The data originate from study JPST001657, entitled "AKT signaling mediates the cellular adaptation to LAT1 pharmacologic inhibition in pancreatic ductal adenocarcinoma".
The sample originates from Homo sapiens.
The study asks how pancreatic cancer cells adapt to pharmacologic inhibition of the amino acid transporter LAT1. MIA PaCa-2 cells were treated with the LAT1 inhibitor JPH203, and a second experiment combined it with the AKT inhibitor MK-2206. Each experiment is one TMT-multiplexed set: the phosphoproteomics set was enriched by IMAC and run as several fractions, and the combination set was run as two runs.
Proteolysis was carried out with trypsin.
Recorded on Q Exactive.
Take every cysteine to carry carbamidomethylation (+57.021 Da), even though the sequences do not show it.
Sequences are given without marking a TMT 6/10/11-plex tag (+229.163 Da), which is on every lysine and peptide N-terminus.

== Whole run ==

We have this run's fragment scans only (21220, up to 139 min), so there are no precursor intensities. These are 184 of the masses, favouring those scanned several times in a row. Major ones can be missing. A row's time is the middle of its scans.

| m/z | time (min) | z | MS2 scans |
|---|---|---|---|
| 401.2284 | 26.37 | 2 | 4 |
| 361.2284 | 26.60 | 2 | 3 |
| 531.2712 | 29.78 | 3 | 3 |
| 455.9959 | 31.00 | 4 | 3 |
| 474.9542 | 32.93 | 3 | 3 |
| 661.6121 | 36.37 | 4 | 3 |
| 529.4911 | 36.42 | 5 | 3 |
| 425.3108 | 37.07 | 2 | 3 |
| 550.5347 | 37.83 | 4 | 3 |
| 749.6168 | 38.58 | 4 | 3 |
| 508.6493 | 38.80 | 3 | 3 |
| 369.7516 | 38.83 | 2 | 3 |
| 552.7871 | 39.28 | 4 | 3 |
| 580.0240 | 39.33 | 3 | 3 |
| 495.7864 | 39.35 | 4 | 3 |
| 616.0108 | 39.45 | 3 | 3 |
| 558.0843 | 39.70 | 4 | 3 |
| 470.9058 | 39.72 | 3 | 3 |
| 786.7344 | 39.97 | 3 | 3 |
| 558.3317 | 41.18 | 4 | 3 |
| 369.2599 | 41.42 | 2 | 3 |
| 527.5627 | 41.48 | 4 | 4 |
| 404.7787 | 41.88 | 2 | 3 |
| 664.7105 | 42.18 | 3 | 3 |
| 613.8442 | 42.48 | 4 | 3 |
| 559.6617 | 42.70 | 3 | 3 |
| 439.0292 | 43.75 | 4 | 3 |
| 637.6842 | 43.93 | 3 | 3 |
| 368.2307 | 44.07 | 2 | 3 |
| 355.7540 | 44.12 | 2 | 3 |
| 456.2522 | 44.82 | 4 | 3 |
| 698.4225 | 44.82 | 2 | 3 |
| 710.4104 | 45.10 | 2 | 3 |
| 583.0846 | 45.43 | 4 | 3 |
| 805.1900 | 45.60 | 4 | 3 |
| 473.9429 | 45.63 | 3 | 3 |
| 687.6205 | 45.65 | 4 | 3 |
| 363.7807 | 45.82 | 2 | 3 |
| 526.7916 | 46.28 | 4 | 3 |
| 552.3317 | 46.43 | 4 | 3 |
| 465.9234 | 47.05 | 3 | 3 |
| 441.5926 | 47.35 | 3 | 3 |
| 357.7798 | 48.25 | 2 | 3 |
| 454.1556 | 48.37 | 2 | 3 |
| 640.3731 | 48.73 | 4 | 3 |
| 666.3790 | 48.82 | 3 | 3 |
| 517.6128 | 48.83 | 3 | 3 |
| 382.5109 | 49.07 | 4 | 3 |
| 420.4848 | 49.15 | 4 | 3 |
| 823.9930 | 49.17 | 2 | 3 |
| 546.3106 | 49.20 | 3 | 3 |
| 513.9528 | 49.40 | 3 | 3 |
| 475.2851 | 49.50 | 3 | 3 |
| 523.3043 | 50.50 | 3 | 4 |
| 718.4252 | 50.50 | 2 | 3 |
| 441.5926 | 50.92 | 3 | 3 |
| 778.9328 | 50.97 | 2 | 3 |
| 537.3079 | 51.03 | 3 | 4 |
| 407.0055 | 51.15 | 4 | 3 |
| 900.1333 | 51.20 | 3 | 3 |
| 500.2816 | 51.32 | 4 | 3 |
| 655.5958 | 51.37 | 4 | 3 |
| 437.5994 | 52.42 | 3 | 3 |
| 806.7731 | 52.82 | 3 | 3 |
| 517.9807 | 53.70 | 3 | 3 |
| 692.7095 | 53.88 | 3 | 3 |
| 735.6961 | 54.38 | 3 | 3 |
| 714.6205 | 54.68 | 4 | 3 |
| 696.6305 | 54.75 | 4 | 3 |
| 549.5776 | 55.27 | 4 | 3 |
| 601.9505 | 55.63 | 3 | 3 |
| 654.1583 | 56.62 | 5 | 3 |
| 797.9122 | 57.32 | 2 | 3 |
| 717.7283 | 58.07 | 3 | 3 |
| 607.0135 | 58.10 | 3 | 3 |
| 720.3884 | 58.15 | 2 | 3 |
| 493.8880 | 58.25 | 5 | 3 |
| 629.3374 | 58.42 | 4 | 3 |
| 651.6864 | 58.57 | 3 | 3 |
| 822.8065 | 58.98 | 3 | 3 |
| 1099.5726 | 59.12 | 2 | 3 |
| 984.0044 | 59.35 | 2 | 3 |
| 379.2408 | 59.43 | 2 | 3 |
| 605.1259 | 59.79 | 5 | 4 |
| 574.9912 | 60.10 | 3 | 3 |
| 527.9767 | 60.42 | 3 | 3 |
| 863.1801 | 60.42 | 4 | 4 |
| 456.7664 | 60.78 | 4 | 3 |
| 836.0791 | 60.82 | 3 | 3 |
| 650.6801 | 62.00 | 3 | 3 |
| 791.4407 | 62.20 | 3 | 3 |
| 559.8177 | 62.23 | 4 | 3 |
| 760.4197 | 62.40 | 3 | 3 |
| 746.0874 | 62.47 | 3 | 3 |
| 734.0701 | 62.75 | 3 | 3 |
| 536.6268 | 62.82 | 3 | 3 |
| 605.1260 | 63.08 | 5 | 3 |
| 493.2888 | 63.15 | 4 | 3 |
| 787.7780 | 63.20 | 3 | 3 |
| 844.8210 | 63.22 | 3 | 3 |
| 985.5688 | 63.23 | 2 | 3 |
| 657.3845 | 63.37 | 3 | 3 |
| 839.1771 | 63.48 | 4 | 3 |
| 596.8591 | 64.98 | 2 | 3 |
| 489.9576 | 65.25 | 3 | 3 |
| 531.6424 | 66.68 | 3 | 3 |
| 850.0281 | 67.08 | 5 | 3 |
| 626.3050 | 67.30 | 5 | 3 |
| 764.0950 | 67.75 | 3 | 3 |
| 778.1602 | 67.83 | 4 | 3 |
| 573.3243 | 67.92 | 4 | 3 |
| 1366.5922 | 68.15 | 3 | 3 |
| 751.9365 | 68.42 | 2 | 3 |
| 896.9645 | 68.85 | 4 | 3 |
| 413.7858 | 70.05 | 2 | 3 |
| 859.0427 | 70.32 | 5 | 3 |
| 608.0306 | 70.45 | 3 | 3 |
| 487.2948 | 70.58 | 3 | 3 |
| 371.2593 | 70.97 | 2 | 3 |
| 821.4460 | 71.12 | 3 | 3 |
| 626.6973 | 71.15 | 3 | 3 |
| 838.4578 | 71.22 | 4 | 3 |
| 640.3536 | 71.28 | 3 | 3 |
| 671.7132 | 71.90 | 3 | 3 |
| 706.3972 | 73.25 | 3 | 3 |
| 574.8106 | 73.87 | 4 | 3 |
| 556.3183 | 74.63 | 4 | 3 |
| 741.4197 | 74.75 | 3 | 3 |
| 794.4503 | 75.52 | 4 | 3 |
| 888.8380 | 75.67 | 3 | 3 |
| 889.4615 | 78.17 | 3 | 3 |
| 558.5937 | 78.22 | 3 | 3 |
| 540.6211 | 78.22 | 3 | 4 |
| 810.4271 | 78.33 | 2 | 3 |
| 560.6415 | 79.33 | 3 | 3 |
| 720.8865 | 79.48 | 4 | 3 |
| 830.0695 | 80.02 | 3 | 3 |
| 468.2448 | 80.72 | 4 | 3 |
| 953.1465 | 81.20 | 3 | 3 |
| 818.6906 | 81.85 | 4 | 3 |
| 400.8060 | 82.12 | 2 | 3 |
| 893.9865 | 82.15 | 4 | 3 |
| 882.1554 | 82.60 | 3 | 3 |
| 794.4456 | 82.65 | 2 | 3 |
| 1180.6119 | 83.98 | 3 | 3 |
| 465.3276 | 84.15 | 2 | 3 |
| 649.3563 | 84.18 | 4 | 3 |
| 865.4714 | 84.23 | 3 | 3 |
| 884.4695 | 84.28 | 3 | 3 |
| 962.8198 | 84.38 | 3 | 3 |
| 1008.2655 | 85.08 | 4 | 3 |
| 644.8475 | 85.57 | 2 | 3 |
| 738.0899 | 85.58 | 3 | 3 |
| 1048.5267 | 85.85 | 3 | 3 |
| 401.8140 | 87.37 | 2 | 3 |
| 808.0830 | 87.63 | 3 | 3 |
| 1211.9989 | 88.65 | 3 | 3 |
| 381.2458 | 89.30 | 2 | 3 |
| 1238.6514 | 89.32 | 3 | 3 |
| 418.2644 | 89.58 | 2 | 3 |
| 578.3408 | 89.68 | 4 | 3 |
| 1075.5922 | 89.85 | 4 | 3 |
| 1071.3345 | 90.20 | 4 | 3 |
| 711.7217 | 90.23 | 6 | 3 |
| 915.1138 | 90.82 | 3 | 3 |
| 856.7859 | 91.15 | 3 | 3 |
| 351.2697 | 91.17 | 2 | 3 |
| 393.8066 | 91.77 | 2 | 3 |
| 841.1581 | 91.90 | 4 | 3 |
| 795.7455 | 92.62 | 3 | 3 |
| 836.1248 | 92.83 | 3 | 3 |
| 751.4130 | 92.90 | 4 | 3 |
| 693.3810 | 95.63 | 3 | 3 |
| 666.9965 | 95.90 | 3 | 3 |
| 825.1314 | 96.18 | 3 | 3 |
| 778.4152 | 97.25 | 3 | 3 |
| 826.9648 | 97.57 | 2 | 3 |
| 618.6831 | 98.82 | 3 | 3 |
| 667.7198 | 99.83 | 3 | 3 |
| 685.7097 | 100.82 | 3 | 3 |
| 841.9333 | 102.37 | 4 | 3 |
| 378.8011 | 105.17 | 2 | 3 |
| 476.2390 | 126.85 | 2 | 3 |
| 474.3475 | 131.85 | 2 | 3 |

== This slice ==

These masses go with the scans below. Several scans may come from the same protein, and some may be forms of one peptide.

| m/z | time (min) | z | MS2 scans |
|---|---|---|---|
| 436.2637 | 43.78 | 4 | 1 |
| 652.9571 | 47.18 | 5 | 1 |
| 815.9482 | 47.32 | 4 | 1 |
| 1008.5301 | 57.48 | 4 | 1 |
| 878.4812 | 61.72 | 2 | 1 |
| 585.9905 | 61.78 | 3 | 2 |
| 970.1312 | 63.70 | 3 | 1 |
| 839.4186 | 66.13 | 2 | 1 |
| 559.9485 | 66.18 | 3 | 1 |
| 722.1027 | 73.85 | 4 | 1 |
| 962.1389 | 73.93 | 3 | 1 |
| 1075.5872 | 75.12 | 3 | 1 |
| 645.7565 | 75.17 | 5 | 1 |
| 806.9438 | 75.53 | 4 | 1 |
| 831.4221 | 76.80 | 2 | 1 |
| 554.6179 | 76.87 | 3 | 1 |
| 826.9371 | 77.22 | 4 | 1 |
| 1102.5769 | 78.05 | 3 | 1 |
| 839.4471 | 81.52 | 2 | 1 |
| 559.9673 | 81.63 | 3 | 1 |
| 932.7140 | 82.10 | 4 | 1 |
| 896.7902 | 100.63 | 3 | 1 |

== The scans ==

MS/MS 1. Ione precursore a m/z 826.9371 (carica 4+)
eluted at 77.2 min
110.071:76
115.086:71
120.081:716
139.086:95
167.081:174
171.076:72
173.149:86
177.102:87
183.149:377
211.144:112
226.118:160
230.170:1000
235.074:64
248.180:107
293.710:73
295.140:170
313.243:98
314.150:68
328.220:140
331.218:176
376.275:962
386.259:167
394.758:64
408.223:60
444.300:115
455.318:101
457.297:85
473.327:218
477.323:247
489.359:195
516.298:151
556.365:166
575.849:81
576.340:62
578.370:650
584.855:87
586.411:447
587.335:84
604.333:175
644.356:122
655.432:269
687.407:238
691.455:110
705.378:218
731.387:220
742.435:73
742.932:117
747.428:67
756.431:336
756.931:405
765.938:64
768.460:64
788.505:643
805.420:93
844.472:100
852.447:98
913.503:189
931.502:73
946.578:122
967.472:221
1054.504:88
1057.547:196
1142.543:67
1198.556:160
Possible identities: {"TGQAGSLSGS(ph)PKPFS(ph)PQLSAPITTK": "95%"}
Fragment annotation: [(230.170, "cleaved tag"), (376.275, "y1"), (120.081, "immonium F"), (578.370, "y3"), (788.505, "y5"), (756.931, "b12-H3PO4++ isotope"), (183.149, "PI-CO internal"), (756.431, "b12-H3PO4++"), (477.323, "y2"), (731.387, "b6"), (1057.547, "b10-H3PO4"), (331.218, "b1"), (226.118, "PQ internal"), (516.298, "b3"), (946.578, "y7"), (644.356, "b5"), (211.144, "PI internal"), (691.455, "y4"), (455.318, "PK internal"), (844.472, "b7"), (805.420, "b12++"), (587.335, "b4"), (931.502, "b8"), (394.758, "y5++")]

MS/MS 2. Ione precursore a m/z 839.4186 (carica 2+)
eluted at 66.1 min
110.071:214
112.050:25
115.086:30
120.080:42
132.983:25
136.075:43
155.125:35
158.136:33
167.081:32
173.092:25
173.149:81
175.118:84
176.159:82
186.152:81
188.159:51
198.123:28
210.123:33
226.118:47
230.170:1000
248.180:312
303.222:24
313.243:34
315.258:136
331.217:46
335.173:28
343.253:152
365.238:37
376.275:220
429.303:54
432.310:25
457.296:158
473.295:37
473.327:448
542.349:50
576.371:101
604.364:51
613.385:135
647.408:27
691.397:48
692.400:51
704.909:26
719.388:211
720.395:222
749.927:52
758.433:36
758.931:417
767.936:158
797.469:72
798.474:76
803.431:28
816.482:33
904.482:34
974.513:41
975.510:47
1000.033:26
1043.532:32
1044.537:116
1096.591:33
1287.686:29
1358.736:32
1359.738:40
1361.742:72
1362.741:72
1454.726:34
Possible identities: {"LNFDM(ox)TAS(ph)PK": "98%"}
Fragment annotation: [(230.170, "cleaved tag"), (473.327, "y2"), (376.275, "y1"), (719.388, "b4"), (457.296, "b2"), (343.253, "b1"), (315.258, "a1"), (613.385, "y4-H3PO4"), (576.371, "a3"), (429.303, "a2"), (604.364, "b3"), (542.349, "y3-H3PO4"), (691.397, "a4"), (975.510, "b7-CH4SO isotope"), (120.080, "immonium F"), (974.513, "b7-CH4SO")]

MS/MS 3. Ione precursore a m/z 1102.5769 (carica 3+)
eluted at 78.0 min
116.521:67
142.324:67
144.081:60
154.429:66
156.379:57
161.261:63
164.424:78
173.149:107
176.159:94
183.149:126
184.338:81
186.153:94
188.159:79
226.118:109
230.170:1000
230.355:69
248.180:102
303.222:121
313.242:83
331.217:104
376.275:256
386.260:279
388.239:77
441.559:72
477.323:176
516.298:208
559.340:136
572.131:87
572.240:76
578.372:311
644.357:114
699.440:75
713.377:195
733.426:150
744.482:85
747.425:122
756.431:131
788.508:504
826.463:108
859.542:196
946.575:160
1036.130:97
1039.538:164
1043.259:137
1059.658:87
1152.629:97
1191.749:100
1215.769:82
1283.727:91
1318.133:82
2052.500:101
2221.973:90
Possible identities: {"TGQAGS(ph)LSGSPKPFS(ph)PQLSAPITTK with an M+1 precursor": "50%", "TGQAGSLSGS(ph)PKPFS(ph)PQLSAPITTK with an M+1 precursor": "30%", "TGQAGSLS(ph)GSPKPFS(ph)PQLSAPITTK with an M+1 precursor": "15%"}
The site of the modification is ambiguous.
Fragment annotation, taking the likeliest candidate: [(230.170, "cleaved tag"), (788.508, "y5"), (578.372, "y3"), (376.275, "y1"), (516.298, "b3"), (859.542, "y6"), (713.377, "b6-H3PO4"), (477.323, "y2"), (946.575, "y7"), (756.431, "b12-H3PO4++"), (303.222, "a1"), (644.357, "b5"), (826.463, "b7-H3PO4"), (331.217, "b1"), (1059.658, "y8"), (388.239, "b2"), (699.440, "PKPF internal")]

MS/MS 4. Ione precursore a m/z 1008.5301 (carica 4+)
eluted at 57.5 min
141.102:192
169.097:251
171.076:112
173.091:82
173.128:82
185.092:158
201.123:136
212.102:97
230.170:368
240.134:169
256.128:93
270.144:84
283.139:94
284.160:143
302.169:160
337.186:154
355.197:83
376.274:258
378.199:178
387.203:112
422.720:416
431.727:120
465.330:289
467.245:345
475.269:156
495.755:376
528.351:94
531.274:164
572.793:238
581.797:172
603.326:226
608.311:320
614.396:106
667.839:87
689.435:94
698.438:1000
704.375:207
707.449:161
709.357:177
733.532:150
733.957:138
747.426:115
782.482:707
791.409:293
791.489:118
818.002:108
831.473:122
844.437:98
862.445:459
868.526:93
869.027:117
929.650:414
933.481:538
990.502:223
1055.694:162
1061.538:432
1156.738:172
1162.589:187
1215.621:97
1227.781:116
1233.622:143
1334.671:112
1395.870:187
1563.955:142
Possible identities: {"SSAQTSAAGATATTSTSSTVTVTAPAPAATGS(ph)PVKK": "99%"}
Fragment annotation: [(698.438, "y10-H3PO4++"), (782.482, "y12-H3PO4++"), (933.481, "b8"), (862.445, "b7"), (1061.538, "b10"), (929.650, "y4"), (230.170, "cleaved tag"), (791.409, "b6"), (465.330, "y4++"), (376.274, "y1"), (169.097, "AP internal"), (603.326, "b4"), (990.502, "b9"), (704.375, "b5"), (141.102, "AP-CO internal"), (1162.589, "b11"), (1395.870, "y10-H3PO4"), (1156.738, "y7-H3PO4"), (240.134, "APA internal"), (1055.694, "y6-H3PO4"), (302.169, "TVT internal"), (475.269, "b3"), (337.186, "APAP internal"), (733.532, "y2"), (1233.622, "b12"), (284.160, "TVT-H2O internal"), (1563.955, "y12-H3PO4"), (733.957, "y11-H3PO4++"), (201.123, "TV internal"), (831.473, "y12++"), (869.027, "y14-H3PO4++ isotope"), (1227.781, "y8-H3PO4"), (747.426, "y10++"), (1334.671, "b13"), (818.002, "y13-H3PO4++"), (614.396, "y8-H3PO4++"), (844.437, "b7-H2O"), (1215.621, "b12-H2O"), (528.351, "y6-H3PO4++"), (868.526, "y14-H3PO4++"), (270.144, "TAP internal"), (173.128, "TV-CO internal"), (173.091, "AT internal")]

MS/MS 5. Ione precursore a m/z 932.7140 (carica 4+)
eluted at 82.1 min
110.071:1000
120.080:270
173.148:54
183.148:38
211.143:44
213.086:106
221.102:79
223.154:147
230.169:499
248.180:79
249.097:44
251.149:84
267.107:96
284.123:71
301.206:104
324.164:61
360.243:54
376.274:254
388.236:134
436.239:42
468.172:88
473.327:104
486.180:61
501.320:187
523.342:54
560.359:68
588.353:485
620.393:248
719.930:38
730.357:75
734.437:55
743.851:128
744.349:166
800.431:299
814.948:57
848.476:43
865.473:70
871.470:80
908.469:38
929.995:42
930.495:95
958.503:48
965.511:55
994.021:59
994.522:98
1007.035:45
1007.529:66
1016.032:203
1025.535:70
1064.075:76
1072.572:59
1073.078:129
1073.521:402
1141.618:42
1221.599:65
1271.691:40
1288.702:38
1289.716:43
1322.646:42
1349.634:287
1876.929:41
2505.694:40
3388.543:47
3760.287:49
Possible identities: {"ASLSPDASDFEHITAETPSRPLSSTS(ph)NPFK": "25%", "ASLSPDASDFEHITAETPSRPLS(ph)STSNPFK": "25%", "ASLSPDASDFEHITAETPSRPLSS(ph)TSNPFK": "20%", "ASLSPDASDFEHITAETPSRPLSST(ph)SNPFK": "15%", "something else": "15%"}
The site of the modification is ambiguous.
Fragment annotation, taking the likeliest candidate: [(110.071, "immonium H"), (230.169, "cleaved tag"), (588.353, "b4"), (1073.521, "b9"), (800.431, "b6"), (1349.634, "b11"), (120.080, "immonium F"), (376.274, "y1"), (620.393, "y3"), (1016.032, "y17-H3PO4++"), (501.320, "b3"), (744.349, "b12++ isotope"), (223.154, "HI-CO internal"), (388.236, "b2"), (1073.078, "y18-H3PO4++ isotope"), (743.851, "b12++"), (213.086, "PD internal"), (301.206, "b1"), (473.327, "a3"), (267.107, "EH internal"), (251.149, "HI internal"), (871.470, "b7"), (284.123, "PDA internal"), (865.473, "y14-H3PO4++"), (560.359, "a4"), (486.180, "PDASD internal"), (1072.572, "y18-H3PO4++"), (814.948, "y13-H3PO4++"), (965.511, "y16-H3PO4++"), (734.437, "y4"), (523.342, "y2"), (360.243, "a2"), (958.503, "b8"), (249.097, "EH-H2O internal"), (211.143, "PL internal"), (1289.716, "y10-H3PO4 isotope"), (929.995, "y15-H3PO4++"), (1288.702, "y10-H3PO4"), (183.148, "PL-CO internal")]

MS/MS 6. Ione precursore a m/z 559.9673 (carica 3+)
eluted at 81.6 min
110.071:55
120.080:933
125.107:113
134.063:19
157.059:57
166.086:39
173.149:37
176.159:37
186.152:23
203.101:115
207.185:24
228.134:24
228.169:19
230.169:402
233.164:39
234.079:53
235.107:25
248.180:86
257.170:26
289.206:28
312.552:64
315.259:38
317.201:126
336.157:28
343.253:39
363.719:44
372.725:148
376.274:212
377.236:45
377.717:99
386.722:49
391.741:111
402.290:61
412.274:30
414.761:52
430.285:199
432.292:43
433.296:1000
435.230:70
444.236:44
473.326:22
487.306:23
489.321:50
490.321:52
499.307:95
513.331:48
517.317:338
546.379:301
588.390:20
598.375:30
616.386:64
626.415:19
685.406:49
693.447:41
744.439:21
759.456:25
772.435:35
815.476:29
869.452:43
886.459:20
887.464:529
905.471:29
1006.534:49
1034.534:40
Possible identities: {"SLSVS(ph)SDFLGK": "75%", "SLSVSS(ph)DFLGK": "25%"}
The site of the modification is ambiguous.
Fragment annotation, taking the likeliest candidate: [(433.296, "y2"), (120.080, "immonium F"), (887.464, "b7-H3PO4"), (230.169, "cleaved tag"), (517.317, "b3"), (546.379, "y3"), (376.274, "y1"), (430.285, "b2"), (317.201, "b1"), (499.307, "b3-H2O"), (616.386, "b4"), (402.290, "a2"), (489.321, "a3"), (685.406, "b5-H3PO4"), (693.447, "y4"), (1034.534, "b8-H3PO4"), (772.435, "b6-H3PO4"), (412.274, "b2-H2O"), (598.375, "b4-H2O"), (289.206, "a1"), (588.390, "a4")]

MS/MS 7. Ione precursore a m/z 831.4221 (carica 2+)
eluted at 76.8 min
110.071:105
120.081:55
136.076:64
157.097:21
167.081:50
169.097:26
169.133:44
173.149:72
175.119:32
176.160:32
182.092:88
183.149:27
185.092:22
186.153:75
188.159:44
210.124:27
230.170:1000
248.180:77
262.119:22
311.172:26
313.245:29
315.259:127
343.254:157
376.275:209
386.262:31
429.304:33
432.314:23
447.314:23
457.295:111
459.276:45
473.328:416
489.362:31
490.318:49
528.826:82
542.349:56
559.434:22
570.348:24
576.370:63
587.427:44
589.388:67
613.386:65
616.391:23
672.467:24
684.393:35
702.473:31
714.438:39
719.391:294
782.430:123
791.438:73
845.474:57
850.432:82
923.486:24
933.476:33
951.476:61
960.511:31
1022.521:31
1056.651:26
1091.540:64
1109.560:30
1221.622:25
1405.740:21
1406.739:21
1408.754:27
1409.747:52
Against scan 2, the neutral mass is about 15.99 Da lighter. The peaks in common include scan 2's b1, b2, b4, y1 and y2.
Possible identities: {"LNFDMTAS(ph)PK": "99%"}
Fragment annotation: [(230.170, "cleaved tag"), (473.328, "y2"), (719.391, "b4"), (376.275, "y1"), (343.254, "b1"), (315.259, "a1"), (782.430, "parent-H3PO4++"), (457.295, "b2"), (850.432, "b5"), (613.386, "y4-H3PO4"), (1091.540, "b8-H3PO4"), (576.370, "a3"), (951.476, "b6"), (845.474, "y6-H3PO4"), (542.349, "y3-H3PO4"), (120.081, "immonium F"), (714.438, "y5-H3PO4"), (933.476, "b6-H2O"), (429.304, "a2"), (1022.521, "b7"), (1221.622, "y9-H3PO4"), (923.486, "a6"), (262.119, "NF internal")]

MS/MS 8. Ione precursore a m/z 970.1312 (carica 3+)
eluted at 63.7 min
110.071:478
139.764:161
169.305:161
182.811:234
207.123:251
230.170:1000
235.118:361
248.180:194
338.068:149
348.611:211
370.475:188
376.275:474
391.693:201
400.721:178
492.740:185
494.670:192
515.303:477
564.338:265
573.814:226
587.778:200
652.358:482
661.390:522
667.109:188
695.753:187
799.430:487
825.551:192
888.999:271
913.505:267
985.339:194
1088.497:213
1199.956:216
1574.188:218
Possible identities: {"DGLHFLPHASSSAQSPCGS(ph)PGMK with an M+2 precursor": "50%", "DGLHFLPHASSSAQS(ph)PCGSPGMK with an M+2 precursor": "15%", "DGLHFLPHAS(ph)SSAQSPCGSPGMK with an M+2 precursor": "10%", "DGLHFLPHASS(ph)SAQSPCGSPGMK with an M+2 precursor": "10%", "something else": "15%"}
The site of the modification is ambiguous.
Fragment annotation, taking the likeliest candidate: [(230.170, "cleaved tag"), (661.390, "y4"), (799.430, "b5"), (652.358, "b4"), (110.071, "immonium H"), (515.303, "b3"), (376.275, "y1"), (564.338, "y3"), (573.814, "b8++")]

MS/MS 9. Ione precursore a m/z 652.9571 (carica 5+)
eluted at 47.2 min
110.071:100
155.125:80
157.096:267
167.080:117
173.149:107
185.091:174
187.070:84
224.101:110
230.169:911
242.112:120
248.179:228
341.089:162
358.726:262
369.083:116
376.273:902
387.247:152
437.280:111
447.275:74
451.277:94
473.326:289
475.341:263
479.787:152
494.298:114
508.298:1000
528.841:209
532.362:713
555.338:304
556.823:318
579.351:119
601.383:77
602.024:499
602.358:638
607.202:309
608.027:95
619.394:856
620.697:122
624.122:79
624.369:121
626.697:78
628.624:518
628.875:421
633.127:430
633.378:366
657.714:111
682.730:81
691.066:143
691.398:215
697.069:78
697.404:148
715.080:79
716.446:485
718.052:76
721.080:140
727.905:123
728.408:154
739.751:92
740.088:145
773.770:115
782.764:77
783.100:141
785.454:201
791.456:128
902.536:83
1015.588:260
Possible identities: {"KGEQGGPPPKAS(ph)PSTAGETPSGVK": "85%", "KGEQGGPPPKASPSTAGET(ph)PSGVK": "10%"}
The site of the modification is ambiguous.
Fragment annotation, taking the likeliest candidate: [(508.298, "b6++"), (230.169, "cleaved tag"), (376.273, "y1"), (619.394, "y4"), (532.362, "y3"), (716.446, "y5"), (556.823, "b7++"), (555.338, "b10+++"), (475.341, "y2"), (358.726, "y5++"), (1015.588, "b6"), (479.787, "b5++"), (387.247, "b3++"), (242.112, "PSG internal"), (224.101, "PSG-H2O internal"), (451.277, "b4++"), (902.536, "b12-H3PO4++"), (601.383, "y4-H2O")]

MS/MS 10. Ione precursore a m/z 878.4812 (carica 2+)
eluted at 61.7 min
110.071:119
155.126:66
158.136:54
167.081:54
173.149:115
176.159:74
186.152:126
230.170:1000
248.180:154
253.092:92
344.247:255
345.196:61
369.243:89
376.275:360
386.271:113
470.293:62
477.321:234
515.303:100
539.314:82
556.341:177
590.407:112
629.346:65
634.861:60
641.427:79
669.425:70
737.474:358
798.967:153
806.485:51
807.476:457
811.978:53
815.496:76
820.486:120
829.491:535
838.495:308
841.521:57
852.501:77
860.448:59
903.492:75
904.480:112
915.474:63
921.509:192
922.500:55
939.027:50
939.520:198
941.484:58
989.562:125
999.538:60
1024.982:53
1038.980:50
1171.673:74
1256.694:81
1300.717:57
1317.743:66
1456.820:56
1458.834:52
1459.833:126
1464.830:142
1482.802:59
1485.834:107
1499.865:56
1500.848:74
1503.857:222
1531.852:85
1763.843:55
Possible identities: {"RTS(ph)IHDFLTK": "95%"}
Fragment annotation: [(230.170, "cleaved tag"), (829.491, "parent-H3PO4++"), (376.275, "y1"), (737.474, "y4"), (477.321, "y2"), (921.509, "b6-H3PO4"), (556.341, "b3-H3PO4"), (989.562, "y6"), (110.071, "immonium H"), (386.271, "b1"), (590.407, "y3"), (852.501, "y5"), (1171.673, "y8-H3PO4"), (669.425, "b4-H3PO4"), (470.293, "b2-NH3"), (806.485, "b5-H3PO4")]

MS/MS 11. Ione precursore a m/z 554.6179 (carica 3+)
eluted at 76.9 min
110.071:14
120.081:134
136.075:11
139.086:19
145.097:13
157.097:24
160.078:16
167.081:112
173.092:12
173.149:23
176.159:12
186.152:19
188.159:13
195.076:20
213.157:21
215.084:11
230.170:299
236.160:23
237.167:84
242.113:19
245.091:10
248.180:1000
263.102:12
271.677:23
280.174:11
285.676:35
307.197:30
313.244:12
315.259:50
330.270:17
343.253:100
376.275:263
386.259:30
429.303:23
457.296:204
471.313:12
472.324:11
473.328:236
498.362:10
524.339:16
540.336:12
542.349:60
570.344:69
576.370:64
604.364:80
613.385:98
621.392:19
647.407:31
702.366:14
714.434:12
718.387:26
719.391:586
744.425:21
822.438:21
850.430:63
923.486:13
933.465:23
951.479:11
The same neutral mass as scan 7, at another charge and at about the same time. The peaks in common include scan 7's b1, b2, b4, b5, b6, y1 and y2.
Possible identities: {"LNFDMTAS(ph)PK": "99%"}
Fragment annotation: [(719.391, "b4"), (230.170, "cleaved tag"), (376.275, "y1"), (473.328, "y2"), (457.296, "b2"), (120.081, "immonium F"), (343.253, "b1"), (613.385, "y4-H3PO4"), (237.167, "y2++"), (604.364, "b3"), (576.370, "a3"), (850.430, "b5"), (542.349, "y3-H3PO4"), (315.259, "a1"), (307.197, "y4-H3PO4++"), (429.303, "a2"), (271.677, "y3-H3PO4++"), (933.465, "b6-H2O"), (822.438, "a5"), (702.366, "b4-NH3"), (923.486, "a6"), (145.097, "TA-CO internal"), (173.092, "TA internal"), (714.434, "y5-H3PO4"), (263.102, "FD internal"), (951.479, "b6")]

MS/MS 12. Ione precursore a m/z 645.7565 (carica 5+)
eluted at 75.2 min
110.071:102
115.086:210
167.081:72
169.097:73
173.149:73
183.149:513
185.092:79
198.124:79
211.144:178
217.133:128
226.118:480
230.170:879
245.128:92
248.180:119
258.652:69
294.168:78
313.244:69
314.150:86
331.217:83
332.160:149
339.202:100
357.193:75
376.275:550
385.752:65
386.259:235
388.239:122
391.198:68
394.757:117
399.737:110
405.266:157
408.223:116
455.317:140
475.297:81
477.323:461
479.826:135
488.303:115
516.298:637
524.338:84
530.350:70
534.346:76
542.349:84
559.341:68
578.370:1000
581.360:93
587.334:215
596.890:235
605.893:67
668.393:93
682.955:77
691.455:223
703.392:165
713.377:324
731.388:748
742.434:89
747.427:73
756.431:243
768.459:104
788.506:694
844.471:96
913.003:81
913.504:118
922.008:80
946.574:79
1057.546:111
Against scan 1, this peptide measures about 79.97 Da lighter. The peaks in common include that scan's b7, y1, y2, y3, y4, y5, y5++ and y7.
Possible identities: {"TGQAGSLSGS(ph)PKPFSPQLSAPITTK": "70%", "TGQAGSLS(ph)GSPKPFSPQLSAPITTK": "25%"}
The site of the modification is ambiguous.
Fragment annotation, taking the likeliest candidate: [(578.370, "y3"), (230.170, "cleaved tag"), (731.388, "b6"), (788.506, "y5"), (516.298, "b3"), (376.275, "y1"), (183.149, "PI-CO internal"), (226.118, "PQ internal"), (477.323, "y2"), (713.377, "b6-H2O"), (756.431, "b12-H3PO4++"), (691.455, "y4"), (587.334, "b4"), (211.144, "PI internal"), (703.392, "a6"), (332.160, "PFS internal"), (455.317, "PK internal"), (217.133, "PF-CO internal"), (388.239, "b2"), (394.757, "y5++"), (488.303, "a3"), (1057.546, "b10-H3PO4"), (339.202, "PQL internal"), (844.471, "b7"), (245.128, "PF internal"), (314.150, "PFS-H2O internal"), (331.217, "b1"), (922.008, "b15-H3PO4++"), (185.092, "SP internal"), (946.574, "y7"), (198.124, "PQ-CO internal"), (169.097, "AP internal"), (167.081, "SP-H2O internal"), (559.341, "a4"), (385.752, "y5-H2O++")]

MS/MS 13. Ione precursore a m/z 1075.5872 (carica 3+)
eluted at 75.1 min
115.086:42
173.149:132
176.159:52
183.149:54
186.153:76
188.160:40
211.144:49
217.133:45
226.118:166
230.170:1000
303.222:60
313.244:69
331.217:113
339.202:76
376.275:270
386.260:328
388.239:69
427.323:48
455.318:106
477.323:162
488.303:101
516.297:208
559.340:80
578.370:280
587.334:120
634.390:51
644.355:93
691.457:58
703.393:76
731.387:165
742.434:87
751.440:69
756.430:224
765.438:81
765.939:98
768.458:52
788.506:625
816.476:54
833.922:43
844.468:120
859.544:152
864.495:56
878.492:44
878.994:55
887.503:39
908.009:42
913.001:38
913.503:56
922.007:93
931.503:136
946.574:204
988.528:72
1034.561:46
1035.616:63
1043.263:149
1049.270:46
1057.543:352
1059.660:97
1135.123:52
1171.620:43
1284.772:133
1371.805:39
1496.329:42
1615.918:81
Compared with scan 1, the neutral mass is about 79.98 Da lighter. Recurring here: that scan's b7, b8, y1, y2, y3, y4, y5 and y7.
Possible identities: {"TGQAGSLSGS(ph)PKPFSPQLSAPITTK": "99%"}
Fragment annotation: [(230.170, "cleaved tag"), (788.506, "y5"), (1057.543, "b10-H3PO4"), (578.370, "y3"), (376.275, "y1"), (756.430, "b12-H3PO4++"), (516.297, "b3"), (946.574, "y7"), (226.118, "PQ internal"), (731.387, "b6"), (477.323, "y2"), (859.544, "y6"), (931.503, "b8"), (1284.772, "y10"), (587.334, "b4"), (844.468, "b7"), (331.217, "b1"), (455.318, "PK internal"), (488.303, "a3"), (1059.660, "y8"), (644.355, "b5"), (922.007, "b15-H3PO4++"), (1615.918, "y13"), (559.340, "a4"), (703.393, "a6"), (339.202, "PQL internal"), (988.528, "b9"), (388.239, "b2"), (1035.616, "y15++"), (303.222, "a1"), (691.457, "y4"), (878.994, "b14-H3PO4++ isotope"), (183.149, "PI-CO internal"), (816.476, "a7"), (211.144, "PI internal"), (427.323, "PK-CO internal"), (1034.561, "b17-H3PO4++"), (878.492, "b14-H3PO4++"), (1371.805, "y11")]

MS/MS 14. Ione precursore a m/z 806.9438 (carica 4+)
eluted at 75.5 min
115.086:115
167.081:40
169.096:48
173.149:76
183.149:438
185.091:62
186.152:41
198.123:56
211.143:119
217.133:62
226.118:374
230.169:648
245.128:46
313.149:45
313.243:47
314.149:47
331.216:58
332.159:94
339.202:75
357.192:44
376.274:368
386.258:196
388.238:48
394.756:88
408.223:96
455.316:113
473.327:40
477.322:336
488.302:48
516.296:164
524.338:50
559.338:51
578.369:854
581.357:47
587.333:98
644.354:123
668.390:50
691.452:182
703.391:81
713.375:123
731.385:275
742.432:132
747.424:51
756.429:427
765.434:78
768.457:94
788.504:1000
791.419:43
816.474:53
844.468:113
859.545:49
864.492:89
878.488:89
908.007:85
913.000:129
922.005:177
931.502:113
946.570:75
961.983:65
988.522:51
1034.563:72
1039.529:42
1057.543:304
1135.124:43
The same neutral mass as scan 13, at another charge and at about the same time. Recurring here: scan 13's b9, y1, y2, y3, y4, y5, y6 and y7.
Possible identities: {"TGQAGSLSGS(ph)PKPFSPQLSAPITTK": "90%", "TGQAGSLSGSPKPFS(ph)PQLSAPITTK": "5%"}
The site of the modification is ambiguous.
Fragment annotation, taking the likeliest candidate: [(788.504, "y5"), (578.369, "y3"), (230.169, "cleaved tag"), (183.149, "PI-CO internal"), (756.429, "b12-H3PO4++"), (226.118, "PQ internal"), (376.274, "y1"), (477.322, "y2"), (1057.543, "b10-H3PO4"), (731.385, "b6"), (691.452, "y4"), (922.005, "b15-H3PO4++"), (516.296, "b3"), (713.375, "b6-H2O"), (644.354, "b5"), (211.143, "PI internal"), (931.502, "b8"), (455.316, "PK internal"), (844.468, "b7"), (587.333, "b4"), (332.159, "PFS internal"), (878.488, "b14-H3PO4++"), (394.756, "y5++"), (703.391, "a6"), (339.202, "PQL internal"), (946.570, "y7"), (1034.563, "b17-H3PO4++"), (961.983, "b15-H2O++"), (185.091, "SP internal"), (217.133, "PF-CO internal"), (331.216, "b1"), (198.123, "PQ-CO internal"), (816.474, "a7"), (559.338, "a4"), (988.522, "b9"), (859.545, "y6"), (488.302, "a3"), (169.096, "AP internal"), (388.238, "b2"), (314.149, "PFS-H2O internal"), (245.128, "PF internal"), (313.149, "SPQ internal"), (167.081, "SP-H2O internal")]

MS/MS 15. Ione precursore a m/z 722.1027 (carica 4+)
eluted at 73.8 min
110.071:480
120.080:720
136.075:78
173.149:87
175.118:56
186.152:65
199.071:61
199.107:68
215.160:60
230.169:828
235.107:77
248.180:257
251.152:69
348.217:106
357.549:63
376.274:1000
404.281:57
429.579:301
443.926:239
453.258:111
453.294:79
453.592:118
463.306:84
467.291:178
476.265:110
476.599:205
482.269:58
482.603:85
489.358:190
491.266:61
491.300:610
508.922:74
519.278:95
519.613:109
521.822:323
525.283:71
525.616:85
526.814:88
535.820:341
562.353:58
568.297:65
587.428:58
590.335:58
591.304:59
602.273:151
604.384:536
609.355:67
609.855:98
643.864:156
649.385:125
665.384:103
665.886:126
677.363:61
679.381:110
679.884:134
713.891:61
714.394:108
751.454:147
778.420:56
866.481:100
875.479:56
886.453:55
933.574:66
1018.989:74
Possible identities: {"KATSSHFS(ph)ASEESMDFLDK with an M+1 precursor": "95%"}
Fragment annotation: [(376.274, "y1"), (230.169, "cleaved tag"), (120.080, "immonium F"), (491.300, "y2"), (604.384, "y3"), (110.071, "immonium H"), (535.820, "b6++"), (467.291, "b5++"), (643.864, "b8-H3PO4++"), (751.454, "y4"), (679.884, "b9-H3PO4++ isotope"), (679.381, "b9-H3PO4++"), (866.481, "y5"), (609.855, "b7++ isotope"), (526.814, "b6-H2O++"), (609.355, "b7++"), (933.574, "b5"), (357.549, "b6+++"), (587.428, "b1")]

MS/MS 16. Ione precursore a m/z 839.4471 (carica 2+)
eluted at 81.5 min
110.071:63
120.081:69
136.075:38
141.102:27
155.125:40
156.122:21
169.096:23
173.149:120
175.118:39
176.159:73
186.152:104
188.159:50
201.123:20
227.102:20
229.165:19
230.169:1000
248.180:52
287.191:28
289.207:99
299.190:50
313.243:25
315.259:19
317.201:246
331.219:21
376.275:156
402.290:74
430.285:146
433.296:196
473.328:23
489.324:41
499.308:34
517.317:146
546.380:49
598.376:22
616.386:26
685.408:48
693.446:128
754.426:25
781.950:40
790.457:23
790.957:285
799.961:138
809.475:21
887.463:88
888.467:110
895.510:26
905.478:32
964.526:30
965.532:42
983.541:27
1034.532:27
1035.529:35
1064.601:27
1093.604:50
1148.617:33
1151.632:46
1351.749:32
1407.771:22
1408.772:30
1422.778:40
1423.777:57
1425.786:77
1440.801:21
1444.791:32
Possible identities: {"SLSVS(ph)SDFLGK": "95%"}
Fragment annotation: [(230.169, "cleaved tag"), (317.201, "b1"), (433.296, "y2"), (376.275, "y1"), (517.317, "b3"), (430.285, "b2"), (693.446, "y4"), (289.207, "a1"), (887.463, "b7-H3PO4"), (402.290, "a2"), (120.081, "immonium F"), (546.380, "y3"), (685.408, "b5-H3PO4"), (489.324, "a3"), (1035.529, "b8-H3PO4 isotope"), (499.308, "b3-H2O"), (964.526, "y7-H3PO4"), (1034.532, "b8-H3PO4"), (616.386, "b4"), (895.510, "y6"), (790.457, "parent-H3PO4++"), (598.376, "b4-H2O")]

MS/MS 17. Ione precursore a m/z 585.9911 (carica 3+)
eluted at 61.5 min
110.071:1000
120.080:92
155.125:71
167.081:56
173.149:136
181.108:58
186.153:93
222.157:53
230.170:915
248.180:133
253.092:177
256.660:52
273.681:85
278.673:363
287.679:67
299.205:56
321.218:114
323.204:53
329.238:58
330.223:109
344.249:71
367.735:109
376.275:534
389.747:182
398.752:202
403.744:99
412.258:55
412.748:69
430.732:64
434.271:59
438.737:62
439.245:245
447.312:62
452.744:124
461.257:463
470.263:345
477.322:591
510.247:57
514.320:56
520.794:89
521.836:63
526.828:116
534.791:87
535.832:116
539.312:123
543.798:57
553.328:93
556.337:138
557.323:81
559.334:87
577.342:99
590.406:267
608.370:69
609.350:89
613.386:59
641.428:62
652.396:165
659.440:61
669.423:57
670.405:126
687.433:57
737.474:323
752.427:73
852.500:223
The same neutral mass as scan 10, in a different charge state and at about the same time. Recurring here: scan 10's y1, y2, y3, y4 and y5.
Possible identities: {"RTS(ph)IHDFLTK": "80%", "RT(ph)SIHDFLTK": "20%"}
The site of the modification is ambiguous.
Fragment annotation, taking the likeliest candidate: [(110.071, "immonium H"), (230.170, "cleaved tag"), (477.322, "y2"), (376.275, "y1"), (461.257, "b6-H3PO4++"), (278.673, "b3-H3PO4++"), (737.474, "y4"), (590.406, "y3"), (852.500, "y5"), (253.092, "HD internal"), (556.337, "b3-H3PO4"), (403.744, "b5-H3PO4++"), (553.328, "parent-H3PO4+++"), (120.080, "immonium F"), (534.791, "b7-H3PO4++"), (510.247, "b6++"), (669.423, "b4-H3PO4")]

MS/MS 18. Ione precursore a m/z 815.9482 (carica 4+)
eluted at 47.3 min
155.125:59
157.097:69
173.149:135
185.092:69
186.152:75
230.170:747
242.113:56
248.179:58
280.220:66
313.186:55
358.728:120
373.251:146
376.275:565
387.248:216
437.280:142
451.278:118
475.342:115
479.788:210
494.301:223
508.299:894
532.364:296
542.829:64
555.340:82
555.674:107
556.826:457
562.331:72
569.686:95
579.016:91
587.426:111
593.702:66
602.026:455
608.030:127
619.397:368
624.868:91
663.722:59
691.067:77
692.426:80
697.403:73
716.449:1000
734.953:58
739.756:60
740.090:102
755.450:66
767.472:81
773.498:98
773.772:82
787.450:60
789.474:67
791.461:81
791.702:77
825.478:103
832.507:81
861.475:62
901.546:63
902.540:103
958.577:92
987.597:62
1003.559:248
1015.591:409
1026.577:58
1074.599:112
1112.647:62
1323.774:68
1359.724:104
The same neutral mass as scan 9, at another charge and at about the same time. The peaks in common include that scan's b7++, b10+++, y1, y2, y3, y4, y5 and y5++.
Possible identities: {"KGEQGGPPPKAS(ph)PSTAGETPSGVK": "98%"}
Fragment annotation: [(716.449, "y5"), (508.299, "b6++"), (230.170, "cleaved tag"), (376.275, "y1"), (556.826, "b7++"), (1015.591, "b6"), (619.397, "y4"), (532.364, "y3"), (1003.559, "y8"), (387.248, "b3++"), (479.788, "b5++"), (358.728, "y5++"), (451.278, "b4++"), (475.342, "y2"), (1074.599, "y9"), (587.426, "b1"), (555.674, "b10+++ isotope"), (1359.724, "y12"), (902.540, "b12-H3PO4++"), (958.577, "b5"), (579.016, "b11+++"), (555.340, "b10+++"), (832.507, "b10++"), (185.092, "PS internal"), (157.097, "GV internal"), (901.546, "b4"), (987.597, "a6"), (1112.647, "b7"), (242.113, "PSG internal")]

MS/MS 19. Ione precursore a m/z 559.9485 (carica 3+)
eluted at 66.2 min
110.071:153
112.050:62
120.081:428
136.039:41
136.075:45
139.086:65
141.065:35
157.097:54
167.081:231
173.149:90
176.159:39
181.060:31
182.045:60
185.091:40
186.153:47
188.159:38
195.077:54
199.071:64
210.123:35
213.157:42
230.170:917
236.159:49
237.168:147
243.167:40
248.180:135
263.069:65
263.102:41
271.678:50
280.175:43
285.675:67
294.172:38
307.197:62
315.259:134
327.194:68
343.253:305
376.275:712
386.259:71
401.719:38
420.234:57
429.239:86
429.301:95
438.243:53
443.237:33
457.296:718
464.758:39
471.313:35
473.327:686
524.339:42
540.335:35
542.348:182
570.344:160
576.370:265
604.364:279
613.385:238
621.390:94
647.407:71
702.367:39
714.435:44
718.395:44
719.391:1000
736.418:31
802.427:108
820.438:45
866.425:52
Same neutral mass as scan 2, at another charge and at about the same time. The peaks in common include that scan's b1, b2, b3, b4, y1 and y2.
Possible identities: {"LNFDM(ox)TAS(ph)PK": "99%"}
Fragment annotation: [(719.391, "b4"), (230.170, "cleaved tag"), (457.296, "b2"), (376.275, "y1"), (473.327, "y2"), (120.081, "immonium F"), (343.253, "b1"), (604.364, "b3"), (576.370, "a3"), (613.385, "y4-H3PO4"), (542.348, "y3-H3PO4"), (237.168, "y2++"), (315.259, "a1"), (802.427, "b5-CH4SO"), (429.301, "a2"), (263.069, "DM(ox) internal"), (307.197, "y4-H3PO4++"), (866.425, "b5"), (271.678, "y3-H3PO4++"), (714.435, "y5-H3PO4"), (263.102, "FD internal"), (702.367, "b4-NH3")]

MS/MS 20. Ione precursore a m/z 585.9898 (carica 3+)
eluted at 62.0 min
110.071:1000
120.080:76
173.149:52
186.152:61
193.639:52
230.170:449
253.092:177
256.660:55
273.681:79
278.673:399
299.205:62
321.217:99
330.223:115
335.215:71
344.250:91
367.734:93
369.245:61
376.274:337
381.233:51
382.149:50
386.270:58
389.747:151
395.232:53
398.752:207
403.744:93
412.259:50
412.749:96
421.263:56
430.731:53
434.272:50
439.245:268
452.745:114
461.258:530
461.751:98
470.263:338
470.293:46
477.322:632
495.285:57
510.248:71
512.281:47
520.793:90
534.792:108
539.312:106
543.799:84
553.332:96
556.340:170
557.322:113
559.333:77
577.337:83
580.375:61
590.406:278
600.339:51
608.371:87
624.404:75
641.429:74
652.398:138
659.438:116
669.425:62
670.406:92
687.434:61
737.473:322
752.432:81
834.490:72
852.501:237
Same neutral mass as scan 10, in a different charge state and at about the same time. Shared peaks include that scan's b1, y1, y2, y3, y4 and y5.
Possible identities: {"RTS(ph)IHDFLTK": "90%", "RT(ph)SIHDFLTK": "5%"}
The site of the modification is ambiguous.
Fragment annotation, taking the likeliest candidate: [(110.071, "immonium H"), (477.322, "y2"), (461.258, "b6-H3PO4++"), (230.170, "cleaved tag"), (278.673, "b3-H3PO4++"), (376.274, "y1"), (737.473, "y4"), (590.406, "y3"), (852.501, "y5"), (253.092, "HD internal"), (556.340, "b3-H3PO4"), (534.792, "b7-H3PO4++"), (553.332, "parent-H3PO4+++"), (403.744, "b5-H3PO4++"), (120.080, "immonium F"), (834.490, "y5-H2O"), (335.215, "b4-H3PO4++"), (510.248, "b6++"), (669.425, "b4-H3PO4"), (369.245, "y4++"), (386.270, "b1"), (495.285, "y6++"), (193.639, "b1++"), (470.293, "b2-NH3")]

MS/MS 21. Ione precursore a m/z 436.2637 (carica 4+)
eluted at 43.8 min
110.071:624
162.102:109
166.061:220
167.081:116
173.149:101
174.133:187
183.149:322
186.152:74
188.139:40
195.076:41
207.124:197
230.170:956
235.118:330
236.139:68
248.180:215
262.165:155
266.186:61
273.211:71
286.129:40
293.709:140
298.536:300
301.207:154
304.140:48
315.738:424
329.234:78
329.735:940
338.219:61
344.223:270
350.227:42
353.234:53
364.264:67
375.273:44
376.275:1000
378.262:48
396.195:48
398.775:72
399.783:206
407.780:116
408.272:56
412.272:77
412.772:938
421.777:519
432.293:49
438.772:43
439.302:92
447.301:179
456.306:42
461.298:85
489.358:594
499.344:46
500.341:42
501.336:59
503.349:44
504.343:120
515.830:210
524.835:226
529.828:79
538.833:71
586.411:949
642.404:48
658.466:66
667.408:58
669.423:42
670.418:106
Possible identities: {"AKPS(ph)PHPIK": "99%"}
Fragment annotation: [(376.275, "y1"), (230.170, "cleaved tag"), (586.411, "y3"), (329.735, "b2++"), (412.772, "b4-H3PO4++"), (110.071, "immonium H"), (489.358, "y2"), (235.118, "PH internal"), (207.124, "PH-CO internal"), (301.207, "b1"), (293.709, "y3++"), (461.298, "b5-H3PO4++"), (529.828, "b6-H3PO4++"), (273.211, "a1"), (658.466, "b2"), (378.262, "b3++")]

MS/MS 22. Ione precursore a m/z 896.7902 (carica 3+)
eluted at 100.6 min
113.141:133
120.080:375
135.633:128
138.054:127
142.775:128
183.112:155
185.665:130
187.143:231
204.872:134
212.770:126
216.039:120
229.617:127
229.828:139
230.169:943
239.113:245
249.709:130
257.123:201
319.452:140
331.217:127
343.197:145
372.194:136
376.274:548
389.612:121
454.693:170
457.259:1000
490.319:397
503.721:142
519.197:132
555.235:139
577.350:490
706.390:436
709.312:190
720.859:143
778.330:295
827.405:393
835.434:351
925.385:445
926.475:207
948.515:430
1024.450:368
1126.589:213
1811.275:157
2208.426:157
Possible identities: {"TGS(ph)PGSEVVTLQQFLEESNK": "99%"}
Fragment annotation: [(457.259, "b3-H3PO4"), (230.169, "cleaved tag"), (376.274, "y1"), (577.350, "y3"), (925.385, "b7"), (706.390, "y4"), (948.515, "y6"), (490.319, "y2"), (827.405, "b7-H3PO4"), (120.080, "immonium F"), (1024.450, "b8"), (835.434, "y5"), (778.330, "b6-H2O"), (1126.589, "b10-H3PO4"), (926.475, "b8-H3PO4"), (257.123, "QQ internal"), (709.312, "b5"), (343.197, "TLQ internal"), (555.235, "b3"), (331.217, "b1")]

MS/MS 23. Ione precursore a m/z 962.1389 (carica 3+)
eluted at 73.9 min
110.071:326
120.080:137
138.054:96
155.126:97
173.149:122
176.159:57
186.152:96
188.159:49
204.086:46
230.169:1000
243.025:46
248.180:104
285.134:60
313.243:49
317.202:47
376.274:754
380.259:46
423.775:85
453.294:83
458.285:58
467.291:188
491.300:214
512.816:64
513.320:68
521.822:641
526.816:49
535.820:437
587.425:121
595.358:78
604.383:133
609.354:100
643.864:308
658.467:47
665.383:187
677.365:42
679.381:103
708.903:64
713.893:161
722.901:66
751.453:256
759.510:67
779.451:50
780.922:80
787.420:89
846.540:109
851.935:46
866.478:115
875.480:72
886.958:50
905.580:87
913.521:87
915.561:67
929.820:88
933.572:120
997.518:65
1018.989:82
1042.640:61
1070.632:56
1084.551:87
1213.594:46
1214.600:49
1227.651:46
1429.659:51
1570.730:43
Possible identities: {"KATSSHFS(ph)ASEESMDFLDK": "99%"}
Fragment annotation: [(230.169, "cleaved tag"), (376.274, "y1"), (535.820, "b6++"), (110.071, "immonium H"), (643.864, "b8-H3PO4++"), (751.453, "y4"), (491.300, "y2"), (467.291, "b5++"), (120.080, "immonium F"), (604.383, "y3"), (587.425, "b1"), (933.572, "b5"), (866.478, "y5"), (846.540, "b4"), (679.381, "b9-H3PO4++"), (609.354, "b7++"), (787.420, "b11-H3PO4++"), (1084.551, "y7"), (905.580, "a5"), (423.775, "b4++"), (759.510, "b3"), (915.561, "b5-H2O"), (722.901, "b10-H3PO4++"), (997.518, "y6"), (1042.640, "a6"), (285.134, "HF internal"), (458.285, "b5-H2O++"), (1070.632, "b6"), (1429.659, "y10"), (526.816, "b6-H2O++"), (1214.600, "y8 isotope"), (658.467, "b2"), (851.935, "b12-H3PO4++"), (380.259, "b3++"), (1213.594, "y8")]

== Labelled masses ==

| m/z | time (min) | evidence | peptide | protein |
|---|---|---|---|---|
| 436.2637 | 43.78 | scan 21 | AKPS(ph)PHPIK | ZMYND8 |
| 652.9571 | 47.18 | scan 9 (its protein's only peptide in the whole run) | KGEQGGPPPKAS(ph)PSTAGETPSGVK (site uncertain) | EIF2B4 (rests on one peptide) |
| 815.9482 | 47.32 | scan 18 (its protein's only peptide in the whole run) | KGEQGGPPPKAS(ph)PSTAGETPSGVK | EIF2B4 (rests on one peptide) |
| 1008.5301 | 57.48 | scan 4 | SSAQTSAAGATATTSTSSTVTVTAPAPAATGS(ph)PVKK | ZMYND8 |
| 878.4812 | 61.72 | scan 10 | RTS(ph)IHDFLTK | CCDC88A |
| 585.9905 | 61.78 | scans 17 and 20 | RTS(ph)IHDFLTK (site uncertain) | CCDC88A |
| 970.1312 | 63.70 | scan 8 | DGLHFLPHASSSAQSPCGS(ph)PGMK with an M+2 precursor (uncertain) | CCDC88A, if the peptide is right |
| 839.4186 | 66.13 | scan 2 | LNFDM(ox)TAS(ph)PK | ZMYND8 |
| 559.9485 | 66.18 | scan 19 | LNFDM(ox)TAS(ph)PK | ZMYND8 |
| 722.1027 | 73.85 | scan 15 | KATSSHFS(ph)ASEESMDFLDK with an M+1 precursor | ZMYND8 |
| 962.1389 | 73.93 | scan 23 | KATSSHFS(ph)ASEESMDFLDK | ZMYND8 |
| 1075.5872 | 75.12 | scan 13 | TGQAGSLSGS(ph)PKPFSPQLSAPITTK | ZMYND8 |
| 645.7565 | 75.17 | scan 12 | TGQAGSLSGS(ph)PKPFSPQLSAPITTK (site uncertain) | ZMYND8 |
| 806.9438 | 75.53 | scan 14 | TGQAGSLSGS(ph)PKPFSPQLSAPITTK (site uncertain) | ZMYND8 |
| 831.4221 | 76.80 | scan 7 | LNFDMTAS(ph)PK | ZMYND8 |
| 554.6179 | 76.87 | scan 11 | LNFDMTAS(ph)PK | ZMYND8 |
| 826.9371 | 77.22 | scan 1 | TGQAGSLSGS(ph)PKPFS(ph)PQLSAPITTK | ZMYND8 |
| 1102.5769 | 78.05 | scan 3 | TGQAGS(ph)LSGSPKPFS(ph)PQLSAPITTK with an M+1 precursor (site uncertain) | ZMYND8 |
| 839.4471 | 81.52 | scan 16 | SLSVS(ph)SDFLGK | CCDC88A |
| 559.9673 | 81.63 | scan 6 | SLSVS(ph)SDFLGK (site uncertain) | CCDC88A |
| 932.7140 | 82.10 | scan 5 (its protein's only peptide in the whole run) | ASLSPDASDFEHITAETPSRPLSSTS(ph)NPFK (site uncertain) | SPECC1 (rests on one peptide) |
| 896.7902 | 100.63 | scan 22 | TGS(ph)PGSEVVTLQQFLEESNK | CCDC88A |

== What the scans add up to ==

- Scans 1, 2, 3, 4, 7, 11, 12, 13, 14, 15, 19, 21 and 23: 5 peptides of MYND-type zinc finger-containing chromatin reader ZMYND8 (ZMYND8, Q9ULU4). These scans cover residues 399-408, 453-471, 481-505, 679-687 and 766-801 of its 1186 residues.
- Scans 6, 10, 16, 17, 20 and 22: 3 peptides of Girdin (CCDC88A, Q3V6T2). These scans cover residues 1673-1692, 1713-1723 and 1818-1827 of its 1871 residues. Scan 8 may belong here too.